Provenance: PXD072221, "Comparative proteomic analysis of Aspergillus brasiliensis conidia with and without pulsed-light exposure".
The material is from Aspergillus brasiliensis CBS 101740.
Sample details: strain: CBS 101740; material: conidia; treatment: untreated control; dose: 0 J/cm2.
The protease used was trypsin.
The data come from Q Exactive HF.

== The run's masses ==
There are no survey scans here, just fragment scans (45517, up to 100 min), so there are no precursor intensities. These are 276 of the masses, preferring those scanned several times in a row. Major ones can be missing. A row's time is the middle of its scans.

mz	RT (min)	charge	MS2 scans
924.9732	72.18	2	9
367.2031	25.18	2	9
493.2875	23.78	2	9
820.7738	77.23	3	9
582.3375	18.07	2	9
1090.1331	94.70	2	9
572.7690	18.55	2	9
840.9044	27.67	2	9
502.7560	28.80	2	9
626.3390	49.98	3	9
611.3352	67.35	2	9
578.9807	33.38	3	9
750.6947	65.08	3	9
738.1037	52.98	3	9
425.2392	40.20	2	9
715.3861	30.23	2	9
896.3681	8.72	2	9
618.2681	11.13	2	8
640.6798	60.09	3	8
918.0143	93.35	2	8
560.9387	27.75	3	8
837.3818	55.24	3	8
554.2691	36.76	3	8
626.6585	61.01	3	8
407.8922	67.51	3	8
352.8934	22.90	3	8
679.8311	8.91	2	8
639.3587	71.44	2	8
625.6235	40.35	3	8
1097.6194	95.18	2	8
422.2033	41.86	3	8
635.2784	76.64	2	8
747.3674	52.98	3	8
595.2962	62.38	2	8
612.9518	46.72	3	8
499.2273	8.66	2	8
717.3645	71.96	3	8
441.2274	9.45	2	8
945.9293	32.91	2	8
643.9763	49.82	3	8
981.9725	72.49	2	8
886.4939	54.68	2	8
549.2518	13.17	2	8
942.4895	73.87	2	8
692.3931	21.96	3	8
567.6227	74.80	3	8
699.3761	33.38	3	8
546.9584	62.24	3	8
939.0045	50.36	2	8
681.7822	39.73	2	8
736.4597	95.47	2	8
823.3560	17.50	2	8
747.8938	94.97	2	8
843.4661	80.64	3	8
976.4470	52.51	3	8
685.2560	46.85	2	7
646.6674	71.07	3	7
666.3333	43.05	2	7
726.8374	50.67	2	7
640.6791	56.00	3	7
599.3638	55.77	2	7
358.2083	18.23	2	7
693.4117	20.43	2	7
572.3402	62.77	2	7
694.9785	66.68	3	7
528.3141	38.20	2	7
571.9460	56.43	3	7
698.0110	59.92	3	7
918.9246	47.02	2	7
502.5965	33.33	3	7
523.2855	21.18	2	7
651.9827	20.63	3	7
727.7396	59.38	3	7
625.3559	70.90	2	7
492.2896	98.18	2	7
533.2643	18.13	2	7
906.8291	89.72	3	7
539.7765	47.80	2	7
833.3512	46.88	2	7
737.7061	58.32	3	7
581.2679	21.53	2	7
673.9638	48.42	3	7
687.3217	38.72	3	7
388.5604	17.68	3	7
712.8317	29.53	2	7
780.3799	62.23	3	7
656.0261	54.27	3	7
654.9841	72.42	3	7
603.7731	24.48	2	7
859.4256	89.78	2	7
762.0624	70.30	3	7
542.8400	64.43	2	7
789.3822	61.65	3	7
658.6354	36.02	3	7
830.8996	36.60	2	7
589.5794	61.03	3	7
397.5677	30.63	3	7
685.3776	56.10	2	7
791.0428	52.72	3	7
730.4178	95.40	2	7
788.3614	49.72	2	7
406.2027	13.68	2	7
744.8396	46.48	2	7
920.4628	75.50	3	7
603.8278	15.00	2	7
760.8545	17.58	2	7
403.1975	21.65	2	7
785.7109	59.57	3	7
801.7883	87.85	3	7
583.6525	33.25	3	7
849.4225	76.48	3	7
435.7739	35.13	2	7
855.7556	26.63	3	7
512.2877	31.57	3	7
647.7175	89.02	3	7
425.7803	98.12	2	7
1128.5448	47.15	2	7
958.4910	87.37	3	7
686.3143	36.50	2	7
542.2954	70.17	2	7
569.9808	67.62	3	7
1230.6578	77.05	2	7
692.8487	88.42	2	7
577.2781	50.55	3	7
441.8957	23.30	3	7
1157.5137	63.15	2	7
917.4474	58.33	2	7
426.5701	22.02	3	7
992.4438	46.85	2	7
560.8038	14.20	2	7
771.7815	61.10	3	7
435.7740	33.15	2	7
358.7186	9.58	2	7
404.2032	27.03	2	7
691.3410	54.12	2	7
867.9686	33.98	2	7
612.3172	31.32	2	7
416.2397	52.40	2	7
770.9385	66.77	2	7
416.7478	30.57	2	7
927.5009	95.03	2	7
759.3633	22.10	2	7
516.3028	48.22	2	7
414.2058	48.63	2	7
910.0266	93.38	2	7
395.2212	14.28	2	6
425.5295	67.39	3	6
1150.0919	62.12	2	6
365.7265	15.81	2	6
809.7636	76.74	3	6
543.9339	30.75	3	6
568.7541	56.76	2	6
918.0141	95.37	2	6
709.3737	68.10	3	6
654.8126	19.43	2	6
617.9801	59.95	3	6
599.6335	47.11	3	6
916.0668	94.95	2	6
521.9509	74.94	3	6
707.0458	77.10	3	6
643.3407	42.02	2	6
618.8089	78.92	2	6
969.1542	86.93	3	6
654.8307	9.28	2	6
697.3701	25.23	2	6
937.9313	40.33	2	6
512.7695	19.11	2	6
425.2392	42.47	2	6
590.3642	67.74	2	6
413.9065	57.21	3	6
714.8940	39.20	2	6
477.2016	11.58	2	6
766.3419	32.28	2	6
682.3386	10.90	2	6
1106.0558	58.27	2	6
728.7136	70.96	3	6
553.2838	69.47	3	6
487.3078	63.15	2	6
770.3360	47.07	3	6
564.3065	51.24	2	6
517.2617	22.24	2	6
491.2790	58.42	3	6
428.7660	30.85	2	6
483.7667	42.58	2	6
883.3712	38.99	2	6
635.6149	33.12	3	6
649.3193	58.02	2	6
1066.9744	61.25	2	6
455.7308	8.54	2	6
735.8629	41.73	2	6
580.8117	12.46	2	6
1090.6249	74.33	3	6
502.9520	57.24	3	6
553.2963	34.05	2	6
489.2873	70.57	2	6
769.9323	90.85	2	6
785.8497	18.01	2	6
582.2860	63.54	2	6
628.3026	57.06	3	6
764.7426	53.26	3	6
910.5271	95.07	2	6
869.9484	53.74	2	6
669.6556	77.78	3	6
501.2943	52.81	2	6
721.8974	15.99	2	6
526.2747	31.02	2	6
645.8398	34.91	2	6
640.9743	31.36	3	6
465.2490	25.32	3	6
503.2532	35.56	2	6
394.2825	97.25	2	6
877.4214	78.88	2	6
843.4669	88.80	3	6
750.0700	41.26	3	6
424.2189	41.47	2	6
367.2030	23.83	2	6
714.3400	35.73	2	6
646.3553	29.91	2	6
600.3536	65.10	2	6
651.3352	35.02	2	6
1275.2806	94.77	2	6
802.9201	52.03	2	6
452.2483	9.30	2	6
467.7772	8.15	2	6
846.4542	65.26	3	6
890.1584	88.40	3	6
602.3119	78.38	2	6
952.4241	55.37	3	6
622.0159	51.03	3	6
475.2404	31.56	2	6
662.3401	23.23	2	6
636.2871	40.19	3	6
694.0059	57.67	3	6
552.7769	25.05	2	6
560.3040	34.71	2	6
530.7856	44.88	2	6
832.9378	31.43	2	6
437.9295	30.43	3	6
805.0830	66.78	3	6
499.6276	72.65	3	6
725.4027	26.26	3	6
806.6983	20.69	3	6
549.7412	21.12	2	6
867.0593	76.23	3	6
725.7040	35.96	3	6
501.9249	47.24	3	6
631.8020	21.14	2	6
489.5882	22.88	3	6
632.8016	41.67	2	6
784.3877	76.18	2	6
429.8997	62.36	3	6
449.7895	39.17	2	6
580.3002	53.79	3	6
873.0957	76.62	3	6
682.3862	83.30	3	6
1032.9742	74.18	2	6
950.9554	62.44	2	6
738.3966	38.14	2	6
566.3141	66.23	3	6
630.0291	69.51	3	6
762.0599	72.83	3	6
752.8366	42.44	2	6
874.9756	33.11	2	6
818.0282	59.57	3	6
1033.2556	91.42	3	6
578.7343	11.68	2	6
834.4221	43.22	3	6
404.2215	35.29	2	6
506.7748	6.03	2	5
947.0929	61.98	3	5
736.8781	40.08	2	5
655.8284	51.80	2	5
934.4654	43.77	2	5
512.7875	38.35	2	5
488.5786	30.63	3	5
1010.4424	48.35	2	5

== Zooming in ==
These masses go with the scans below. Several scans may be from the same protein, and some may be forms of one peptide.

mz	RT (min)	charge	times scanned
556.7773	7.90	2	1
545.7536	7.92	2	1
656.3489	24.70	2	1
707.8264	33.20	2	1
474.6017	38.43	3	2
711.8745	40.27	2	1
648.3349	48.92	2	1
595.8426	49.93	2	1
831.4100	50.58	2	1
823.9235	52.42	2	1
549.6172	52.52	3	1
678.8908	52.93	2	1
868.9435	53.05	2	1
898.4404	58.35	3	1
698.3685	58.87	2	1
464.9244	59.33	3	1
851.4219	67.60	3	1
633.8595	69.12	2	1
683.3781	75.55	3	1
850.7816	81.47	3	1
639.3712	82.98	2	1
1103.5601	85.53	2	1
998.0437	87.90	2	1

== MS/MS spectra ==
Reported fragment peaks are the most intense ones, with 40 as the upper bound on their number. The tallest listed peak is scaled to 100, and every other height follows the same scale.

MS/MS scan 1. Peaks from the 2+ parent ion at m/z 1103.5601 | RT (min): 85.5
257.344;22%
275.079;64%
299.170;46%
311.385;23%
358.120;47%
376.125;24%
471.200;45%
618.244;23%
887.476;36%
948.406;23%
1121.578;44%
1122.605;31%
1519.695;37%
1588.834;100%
Candidates: {"NC[+57.0215]TIEPGSLISFGVEIADGVK": 0.90}
Source protein: Mannose-1-phosphate guanyltransferase (ASPBRDRAFT_173662, A0A1L9UN99)
Peaks accounted for:
  887.476 y9
  1121.578 y11
  1588.834 y16
  275.079 b2
  376.125 b3
  618.244 b5
  358.120 b3-H2O
  471.200 b4-H2O

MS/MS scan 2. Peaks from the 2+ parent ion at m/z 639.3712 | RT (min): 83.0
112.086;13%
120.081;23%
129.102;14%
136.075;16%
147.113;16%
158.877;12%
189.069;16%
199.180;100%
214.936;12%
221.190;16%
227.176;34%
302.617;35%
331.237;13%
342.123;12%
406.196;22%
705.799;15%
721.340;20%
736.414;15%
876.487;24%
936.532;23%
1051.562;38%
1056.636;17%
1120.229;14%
Candidates: {"LLDSLYELIAK": 0.99}
Source protein: mRNA 3'-end-processing protein RNA14 (ASPBRDRAFT_38540, A0A1L9UWZ3)
Peaks accounted for:
  147.113 y1
  331.237 y3
  736.414 y6
  936.532 y8
  1051.562 y9
  227.176 b2
  129.102 y1-H2O
  199.180 a2
  406.196 int LYE
  136.075 imm Y

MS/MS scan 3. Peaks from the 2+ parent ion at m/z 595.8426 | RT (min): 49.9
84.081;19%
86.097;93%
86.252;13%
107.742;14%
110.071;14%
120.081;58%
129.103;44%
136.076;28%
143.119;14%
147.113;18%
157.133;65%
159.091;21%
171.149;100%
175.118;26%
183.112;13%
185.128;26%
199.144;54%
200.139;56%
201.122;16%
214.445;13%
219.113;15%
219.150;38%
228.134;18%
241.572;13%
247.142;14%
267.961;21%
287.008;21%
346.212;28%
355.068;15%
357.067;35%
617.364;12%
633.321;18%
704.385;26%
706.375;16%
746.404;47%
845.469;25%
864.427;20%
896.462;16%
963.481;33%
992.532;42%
Candidates: {"VVFVIDQGVSK": 0.99}
Source protein: Chromatin remodeling complex subunit (ASPBRDRAFT_193930, A0A1L9UU70)
Peaks accounted for:
  147.113 y1
  633.321 y6
  746.404 y7
  845.469 y8
  992.532 y9
  199.144 b2
  346.212 b3
  129.103 y1-H2O
  171.149 a2
  219.150 int VF-CO
  247.142 int VF
  84.081 imm K-NH3
  86.097 imm L/I
  120.081 imm F

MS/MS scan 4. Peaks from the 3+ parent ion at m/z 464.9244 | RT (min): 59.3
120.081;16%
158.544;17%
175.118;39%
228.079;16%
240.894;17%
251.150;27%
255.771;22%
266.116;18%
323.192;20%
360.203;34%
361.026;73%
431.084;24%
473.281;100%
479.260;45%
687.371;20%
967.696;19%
Candidates: {"HLIDINDVINAR": 0.99}
Source protein: mRNA 3'-end-processing protein RNA14 (ASPBRDRAFT_38540, A0A1L9UWZ3)
Peaks accounted for:
  175.118 y1
  360.203 y3
  473.281 y4
  687.371 y6
  251.150 b2
  479.260 b4

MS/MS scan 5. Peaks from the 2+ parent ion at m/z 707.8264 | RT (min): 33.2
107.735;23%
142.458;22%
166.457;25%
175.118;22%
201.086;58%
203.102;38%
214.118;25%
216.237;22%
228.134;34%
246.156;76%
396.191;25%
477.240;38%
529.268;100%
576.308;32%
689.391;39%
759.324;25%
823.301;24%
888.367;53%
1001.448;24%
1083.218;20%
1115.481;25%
Candidates: {"EAVNLEDDPADAR": 0.99}
Source protein: PRP1 splicing factor N-terminal domain-containing protein (ASPBRDRAFT_116606, A0A1L9UV42)
Peaks accounted for:
  175.118 y1
  246.156 y2
  529.268 y5
  759.324 y7
  888.367 y8
  1001.448 y9
  1115.481 y10
  201.086 b2
  396.191 b4-H2O
  214.118 int VN
  228.134 int NL

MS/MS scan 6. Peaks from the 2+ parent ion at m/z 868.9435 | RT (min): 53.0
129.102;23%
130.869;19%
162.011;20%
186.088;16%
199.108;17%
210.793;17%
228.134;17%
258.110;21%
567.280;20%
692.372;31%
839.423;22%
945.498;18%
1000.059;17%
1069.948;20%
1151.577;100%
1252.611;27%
Candidates: {"GLGAGQTPQSFPGIYRS isolated at M+1": 0.90}
Source protein: mRNA 3'-end-processing protein RNA14 (ASPBRDRAFT_38540, A0A1L9UWZ3)
Peaks accounted for:
  692.372 y6
  1151.577 y10
  1252.611 y11
  228.134 b3
  567.280 b7-H2O
  186.088 int GQ
  199.108 int TP

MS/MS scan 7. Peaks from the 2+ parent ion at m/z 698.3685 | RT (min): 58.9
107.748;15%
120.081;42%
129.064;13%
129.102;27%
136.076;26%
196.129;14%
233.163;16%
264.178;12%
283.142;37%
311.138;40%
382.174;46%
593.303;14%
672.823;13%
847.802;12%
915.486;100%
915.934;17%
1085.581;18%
Candidates: {"FYAVPDSVIASAR": 0.90}
Source protein: PRP1 splicing factor N-terminal domain-containing protein (ASPBRDRAFT_116606, A0A1L9UV42)
Peaks accounted for:
  915.486 y9
  1085.581 y11
  311.138 b2
  382.174 b3
  283.142 a2
  120.081 imm F
  136.076 imm Y

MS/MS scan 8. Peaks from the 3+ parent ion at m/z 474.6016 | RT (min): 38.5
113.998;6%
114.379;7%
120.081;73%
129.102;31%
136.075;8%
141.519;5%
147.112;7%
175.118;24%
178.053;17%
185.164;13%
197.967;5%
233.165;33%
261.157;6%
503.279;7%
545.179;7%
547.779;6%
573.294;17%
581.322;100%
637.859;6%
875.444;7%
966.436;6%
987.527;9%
Candidates: {"FIGVIYRPATER": 0.90}
Source protein: Erythromycin esterase (ASPBRDRAFT_129440, A0A1L9UFT1)
Peaks accounted for:
  175.118 y1
  573.294 y5
  503.279 y8(2+)
  581.322 y10(2+)
  637.859 y11(2+)
  261.157 b2
  875.444 y7-NH3
  987.527 y8-H2O
  233.165 a2
  120.081 imm F
  136.075 imm Y

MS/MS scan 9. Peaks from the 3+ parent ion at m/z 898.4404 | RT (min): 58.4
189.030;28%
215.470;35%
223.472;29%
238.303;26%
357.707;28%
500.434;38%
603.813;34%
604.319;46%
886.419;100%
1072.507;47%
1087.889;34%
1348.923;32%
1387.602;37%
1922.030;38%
Candidates: {"LIEHHGFTTVAVEADWPDAEAIDR isolated at M+1": 0.60, "anything else": 0.40}
Source protein: Erythromycin esterase (ASPBRDRAFT_129440, A0A1L9UFT1), if the peptide is right
Peaks accounted for:
  886.419 y8
  1072.507 y9
  1387.602 y12
  603.813 b11(2+)
  604.319 b11(2+) 13C

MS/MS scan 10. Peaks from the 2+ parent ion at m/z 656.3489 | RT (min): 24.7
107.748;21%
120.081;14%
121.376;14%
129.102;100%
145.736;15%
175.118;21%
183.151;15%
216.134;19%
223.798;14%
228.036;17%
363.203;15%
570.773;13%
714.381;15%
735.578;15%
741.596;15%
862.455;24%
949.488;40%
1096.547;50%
Candidates: {"SKFSSSEVTALR": 0.90}
Source protein: Uncharacterized protein (ASPBRDRAFT_180929, A0A1L9UGB3)
Peaks accounted for:
  175.118 y1
  862.455 y8
  949.488 y9
  1096.547 y10
  216.134 b2
  363.203 b3
  120.081 imm F

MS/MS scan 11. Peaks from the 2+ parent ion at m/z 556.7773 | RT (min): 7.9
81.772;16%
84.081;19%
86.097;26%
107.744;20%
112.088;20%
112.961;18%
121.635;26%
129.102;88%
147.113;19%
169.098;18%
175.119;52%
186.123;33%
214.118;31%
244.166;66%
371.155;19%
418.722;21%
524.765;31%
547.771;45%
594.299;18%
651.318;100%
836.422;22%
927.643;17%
Candidates: no reliable match

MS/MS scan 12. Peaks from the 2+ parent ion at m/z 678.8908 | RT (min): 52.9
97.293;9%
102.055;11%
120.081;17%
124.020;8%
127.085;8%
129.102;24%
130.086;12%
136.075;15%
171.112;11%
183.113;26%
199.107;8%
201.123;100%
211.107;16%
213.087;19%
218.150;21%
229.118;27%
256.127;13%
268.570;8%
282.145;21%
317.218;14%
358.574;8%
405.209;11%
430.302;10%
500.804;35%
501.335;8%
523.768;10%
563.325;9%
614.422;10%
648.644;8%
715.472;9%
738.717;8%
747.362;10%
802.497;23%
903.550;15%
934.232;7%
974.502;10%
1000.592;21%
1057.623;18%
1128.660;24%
Candidates: {"EVAGPTSTLALVAK": 0.99}
Source protein: Cytochrome b-c1 complex subunit 2, mitochondrial (ASPBRDRAFT_56991, A0A1L9UC73)
Peaks accounted for:
  218.150 y2
  317.218 y3
  430.302 y4
  501.335 y5
  614.422 y6
  715.472 y7
  802.497 y8
  903.550 y9
  1000.592 y10
  500.804 y10(2+)
  1057.623 y11
  1128.660 y12
  229.118 b2
  129.102 y1-H2O
  130.086 y1-NH3
  211.107 b2-H2O
  282.145 b3-H2O
  102.055 a1
  201.123 a2
  171.112 int VA
  199.107 int PT
  256.127 int GPT

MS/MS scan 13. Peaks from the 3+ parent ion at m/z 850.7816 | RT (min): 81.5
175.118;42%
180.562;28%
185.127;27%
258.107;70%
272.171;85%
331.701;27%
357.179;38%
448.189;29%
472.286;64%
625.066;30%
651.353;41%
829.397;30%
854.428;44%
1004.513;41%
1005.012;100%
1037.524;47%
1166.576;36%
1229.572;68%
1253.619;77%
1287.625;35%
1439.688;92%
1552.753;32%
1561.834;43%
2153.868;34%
Candidates: {"ALQEVPTSGLLWSESIWHLEPR isolated at M+2": 0.90}
Source protein: PRP1 splicing factor N-terminal domain-containing protein (ASPBRDRAFT_116606, A0A1L9UV42)
Peaks accounted for:
  175.118 y1
  272.171 y2
  651.353 y5
  1166.576 y9
  1253.619 y10
  1439.688 y11
  1004.513 y17(2+)
  185.127 b2
  1005.012 y17(2+) 13C

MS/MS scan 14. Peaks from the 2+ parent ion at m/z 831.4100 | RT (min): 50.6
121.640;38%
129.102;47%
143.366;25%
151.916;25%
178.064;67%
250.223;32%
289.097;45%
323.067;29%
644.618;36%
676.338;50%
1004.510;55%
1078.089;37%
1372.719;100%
Candidates: {"C[+57.0215]QPSAISLQPQEFR isolated at M+1": 0.60, "anything else": 0.40}
Source protein: Nuclear protein localization protein 4 (ASPBRDRAFT_119993, A0A1L9UT54), if the peptide is right
Peaks accounted for:
  676.338 y5
  1004.510 y8
  1372.719 y12
  289.097 b2

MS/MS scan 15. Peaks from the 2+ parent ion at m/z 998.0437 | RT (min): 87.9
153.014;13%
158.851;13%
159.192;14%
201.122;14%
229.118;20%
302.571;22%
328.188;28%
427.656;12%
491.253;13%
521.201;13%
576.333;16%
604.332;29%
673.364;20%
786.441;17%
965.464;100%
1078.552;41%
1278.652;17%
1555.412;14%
Candidates: {"DIVYLLSIIPSASAYNAGK": 0.90}
Source protein: mRNA 3'-end-processing protein RNA14 (ASPBRDRAFT_38540, A0A1L9UWZ3)
Peaks accounted for:
  965.464 y10
  1078.552 y11
  1278.652 y13
  229.118 b2
  328.188 b3
  491.253 b4
  604.332 b5
  786.441 b7-H2O
  201.122 a2

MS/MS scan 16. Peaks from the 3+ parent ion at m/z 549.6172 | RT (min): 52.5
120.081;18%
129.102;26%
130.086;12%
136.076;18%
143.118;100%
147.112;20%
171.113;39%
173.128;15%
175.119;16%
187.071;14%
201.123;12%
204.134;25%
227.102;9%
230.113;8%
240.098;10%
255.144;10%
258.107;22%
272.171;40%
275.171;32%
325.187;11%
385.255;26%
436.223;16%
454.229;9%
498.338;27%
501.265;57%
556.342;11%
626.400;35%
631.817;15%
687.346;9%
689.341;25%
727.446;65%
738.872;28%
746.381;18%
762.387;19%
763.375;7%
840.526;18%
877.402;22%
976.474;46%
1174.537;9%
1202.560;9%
Candidates: {"AVVDYLDRVDPEAGK": 0.99}
Source protein: Erythromycin esterase (ASPBRDRAFT_129440, A0A1L9UFT1)
Peaks accounted for:
  147.112 y1
  204.134 y2
  275.171 y3
  501.265 y5
  631.817 y11(2+)
  689.341 y12(2+)
  738.872 y13(2+)
  171.113 b2
  129.102 y1-H2O
  130.086 y1-NH3
  143.118 a2
  136.076 imm Y
Another precursor seems to contribute: EGALTQILPR/2 at m/z 549.32, with y1 175.119, b2 187.071, b3 258.107, y2 272.171, y3 385.255, y4 498.338, y5 626.400, y6 727.446, y7 840.526

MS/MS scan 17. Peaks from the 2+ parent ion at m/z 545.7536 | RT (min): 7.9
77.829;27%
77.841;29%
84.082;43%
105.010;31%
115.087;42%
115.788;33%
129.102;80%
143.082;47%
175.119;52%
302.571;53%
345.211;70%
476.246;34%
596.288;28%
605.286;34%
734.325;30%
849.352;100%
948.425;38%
Candidates: {"AAVDEEERTA": 0.99}
Source protein: Uncharacterized protein (ASPBRDRAFT_180929, A0A1L9UGB3)
Peaks accounted for:
  476.246 y4
  605.286 y5
  734.325 y6
  849.352 y7
  948.425 y8
  143.082 b2
  115.087 a2

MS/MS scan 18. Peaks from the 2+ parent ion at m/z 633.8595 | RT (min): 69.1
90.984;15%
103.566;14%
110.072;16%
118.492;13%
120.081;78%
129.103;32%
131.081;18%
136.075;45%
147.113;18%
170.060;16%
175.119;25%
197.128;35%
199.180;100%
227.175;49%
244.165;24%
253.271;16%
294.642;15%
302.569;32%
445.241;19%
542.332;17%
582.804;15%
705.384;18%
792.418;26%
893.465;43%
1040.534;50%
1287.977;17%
Candidates: {"ILFTSFISNPK": 0.99}
Source protein: Nephrocystin 3-like N-terminal domain-containing protein (ASPBRDRAFT_666857, A0A1L9U2R5)
Peaks accounted for:
  147.113 y1
  244.165 y2
  445.241 y4
  705.384 y6
  792.418 y7
  893.465 y8
  1040.534 y9
  227.175 b2
  129.103 y1-H2O
  199.180 a2
  120.081 imm F

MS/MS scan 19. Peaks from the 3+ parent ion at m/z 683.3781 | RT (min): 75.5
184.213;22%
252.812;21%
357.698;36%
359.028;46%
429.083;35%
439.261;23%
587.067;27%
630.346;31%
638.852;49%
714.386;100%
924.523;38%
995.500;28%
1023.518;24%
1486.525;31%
Candidates: {"SNITELLPPGTPLPGAAATAR isolated at M+1": 0.60, "anything else": 0.40}
Source protein: Chromatin remodeling complex subunit (ASPBRDRAFT_193930, A0A1L9UU70), if the peptide is right
Peaks accounted for:
  714.386 y8
  357.698 y8(2+)
  924.523 y10
  638.852 y14(2+)
  630.346 y14-NH3(2+)

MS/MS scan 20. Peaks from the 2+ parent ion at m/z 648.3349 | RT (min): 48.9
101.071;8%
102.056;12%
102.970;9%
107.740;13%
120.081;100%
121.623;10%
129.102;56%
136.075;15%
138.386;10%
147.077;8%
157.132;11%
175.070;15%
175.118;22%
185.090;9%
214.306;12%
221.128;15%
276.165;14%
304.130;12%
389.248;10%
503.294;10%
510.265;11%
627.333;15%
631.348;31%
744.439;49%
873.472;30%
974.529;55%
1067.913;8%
Candidates: {"SSFTELQNITR": 0.99}
Source protein: mRNA 3'-end-processing protein RNA14 (ASPBRDRAFT_38540, A0A1L9UWZ3)
Peaks accounted for:
  175.118 y1
  276.165 y2
  389.248 y3
  503.294 y4
  631.348 y5
  744.439 y6
  873.472 y7
  974.529 y8
  175.070 b2
  304.130 b3-H2O
  147.077 a2
  101.071 imm Q
  102.056 imm E
  120.081 imm F

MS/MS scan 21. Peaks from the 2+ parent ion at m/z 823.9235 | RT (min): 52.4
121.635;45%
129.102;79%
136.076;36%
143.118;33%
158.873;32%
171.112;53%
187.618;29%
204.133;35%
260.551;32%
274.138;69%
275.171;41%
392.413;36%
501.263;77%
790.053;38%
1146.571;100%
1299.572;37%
The same neutral mass as scan 16, in a different charge state and at about the same time. Shared peaks include scan 16's b2, y2, y3 and y5.
Candidates: {"AVVDYLDRVDPEAGK": 0.90}
Source protein: Erythromycin esterase (ASPBRDRAFT_129440, A0A1L9UFT1)
Peaks accounted for:
  204.133 y2
  275.171 y3
  501.263 y5
  171.112 b2
  1146.571 b10
  129.102 y1-H2O
  143.118 a2
  136.076 imm Y

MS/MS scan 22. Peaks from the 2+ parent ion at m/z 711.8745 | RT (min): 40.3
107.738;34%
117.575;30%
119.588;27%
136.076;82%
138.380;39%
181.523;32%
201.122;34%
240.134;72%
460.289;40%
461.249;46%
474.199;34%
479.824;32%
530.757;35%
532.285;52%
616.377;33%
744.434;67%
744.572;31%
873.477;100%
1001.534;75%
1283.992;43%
Candidates: {"GSLYQEQGVTLAR isolated at M+1": 0.90}
Source protein: Mannose-1-phosphate guanyltransferase (ASPBRDRAFT_173662, A0A1L9UN99)
Peaks accounted for:
  460.289 y4
  616.377 y6
  744.434 y7
  873.477 y8
  1001.534 y9
  240.134 b3-H2O
  201.122 int SL
  136.076 imm Y

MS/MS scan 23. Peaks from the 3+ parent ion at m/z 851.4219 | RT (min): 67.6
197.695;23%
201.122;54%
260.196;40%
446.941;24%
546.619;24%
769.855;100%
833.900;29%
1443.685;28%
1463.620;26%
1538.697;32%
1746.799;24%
Candidates: {"SLTADLTLAGAPC[+57.0215]NSYGKDLEDLK": 0.60, "anything else": 0.40}
Source protein: Alpha/beta-glucosidase agdC (ASPBRDRAFT_120339, A0A1L9US69), if the peptide is right
Peaks accounted for:
  260.196 y2
  1538.697 y13
  769.855 y13(2+)
  833.900 y15(2+)
  201.122 b2

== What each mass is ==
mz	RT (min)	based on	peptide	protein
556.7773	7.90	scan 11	unknown	-
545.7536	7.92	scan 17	AAVDEEERTA	Uncharacterized protein (A0A1L9UGB3)
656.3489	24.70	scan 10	SKFSSSEVTALR	Uncharacterized protein (A0A1L9UGB3)
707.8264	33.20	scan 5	EAVNLEDDPADAR	PRP1 splicing factor N-terminal domain-containing protein (A0A1L9UV42)
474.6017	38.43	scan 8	FIGVIYRPATER	Erythromycin esterase (A0A1L9UFT1)
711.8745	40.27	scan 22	GSLYQEQGVTLAR isolated at M+1	Mannose-1-phosphate guanyltransferase (A0A1L9UN99)
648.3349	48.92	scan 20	SSFTELQNITR	mRNA 3'-end-processing protein RNA14 (A0A1L9UWZ3)
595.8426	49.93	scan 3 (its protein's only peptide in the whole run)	VVFVIDQGVSK	Chromatin remodeling complex subunit (A0A1L9UU70) (rests on one peptide)
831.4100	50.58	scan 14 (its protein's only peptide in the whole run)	C[+57.0215]QPSAISLQPQEFR isolated at M+1 (uncertain)	Nuclear protein localization protein 4 (A0A1L9UT54), if the peptide is right (rests on one peptide)
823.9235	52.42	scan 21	AVVDYLDRVDPEAGK	Erythromycin esterase (A0A1L9UFT1)
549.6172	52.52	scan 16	AVVDYLDRVDPEAGK	Erythromycin esterase (A0A1L9UFT1)
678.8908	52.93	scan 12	EVAGPTSTLALVAK	Cytochrome b-c1 complex subunit 2, mitochondrial (A0A1L9UC73)
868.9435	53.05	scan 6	GLGAGQTPQSFPGIYRS isolated at M+1	mRNA 3'-end-processing protein RNA14 (A0A1L9UWZ3)
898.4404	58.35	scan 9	LIEHHGFTTVAVEADWPDAEAIDR isolated at M+1 (uncertain)	Erythromycin esterase (A0A1L9UFT1), if the peptide is right
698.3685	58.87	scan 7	FYAVPDSVIASAR	PRP1 splicing factor N-terminal domain-containing protein (A0A1L9UV42)
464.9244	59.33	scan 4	HLIDINDVINAR	mRNA 3'-end-processing protein RNA14 (A0A1L9UWZ3)
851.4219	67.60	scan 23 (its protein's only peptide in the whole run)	SLTADLTLAGAPC[+57.0215]NSYGKDLEDLK (uncertain)	Alpha/beta-glucosidase agdC (A0A1L9US69), if the peptide is right (rests on one peptide)
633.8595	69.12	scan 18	ILFTSFISNPK	Nephrocystin 3-like N-terminal domain-containing protein (A0A1L9U2R5)
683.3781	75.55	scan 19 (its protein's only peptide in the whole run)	SNITELLPPGTPLPGAAATAR isolated at M+1 (uncertain)	Chromatin remodeling complex subunit (A0A1L9UU70), if the peptide is right (rests on one peptide)
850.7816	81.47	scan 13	ALQEVPTSGLLWSESIWHLEPR isolated at M+2	PRP1 splicing factor N-terminal domain-containing protein (A0A1L9UV42)
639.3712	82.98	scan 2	LLDSLYELIAK	mRNA 3'-end-processing protein RNA14 (A0A1L9UWZ3)
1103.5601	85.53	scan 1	NC[+57.0215]TIEPGSLISFGVEIADGVK	Mannose-1-phosphate guanyltransferase (A0A1L9UN99)
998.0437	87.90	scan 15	DIVYLLSIIPSASAYNAGK	mRNA 3'-end-processing protein RNA14 (A0A1L9UWZ3)

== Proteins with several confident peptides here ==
- Scans 1 and 22: 2 peptides of Mannose-1-phosphate guanyltransferase (ASPBRDRAFT_173662, A0A1L9UN99). These scans cover residues 321-333 and 403-423 of its 705 residues.
- Scans 2, 4, 6, 15 and 20: 5 peptides of mRNA 3'-end-processing protein RNA14 (ASPBRDRAFT_38540, A0A1L9UWZ3). These scans cover residues 463-473, 611-621, 772-783, 959-977 and 1004-1020 of its 1020 residues.
- Scans 5, 7 and 13: 3 peptides of PRP1 splicing factor N-terminal domain-containing protein (ASPBRDRAFT_116606, A0A1L9UV42). These scans cover residues 189-201, 408-420 and 803-824 of its 939 residues.
- Scans 8, 16 and 21: 2 peptides of Erythromycin esterase (ASPBRDRAFT_129440, A0A1L9UFT1). These scans cover residues 163-177 and 401-412 of its 459 residues. Scan 9 may belong here too.
- Scans 10 and 17: 2 peptides of Uncharacterized protein (ASPBRDRAFT_180929, A0A1L9UGB3). These scans cover residues 202-213 and 435-444 of its 444 residues.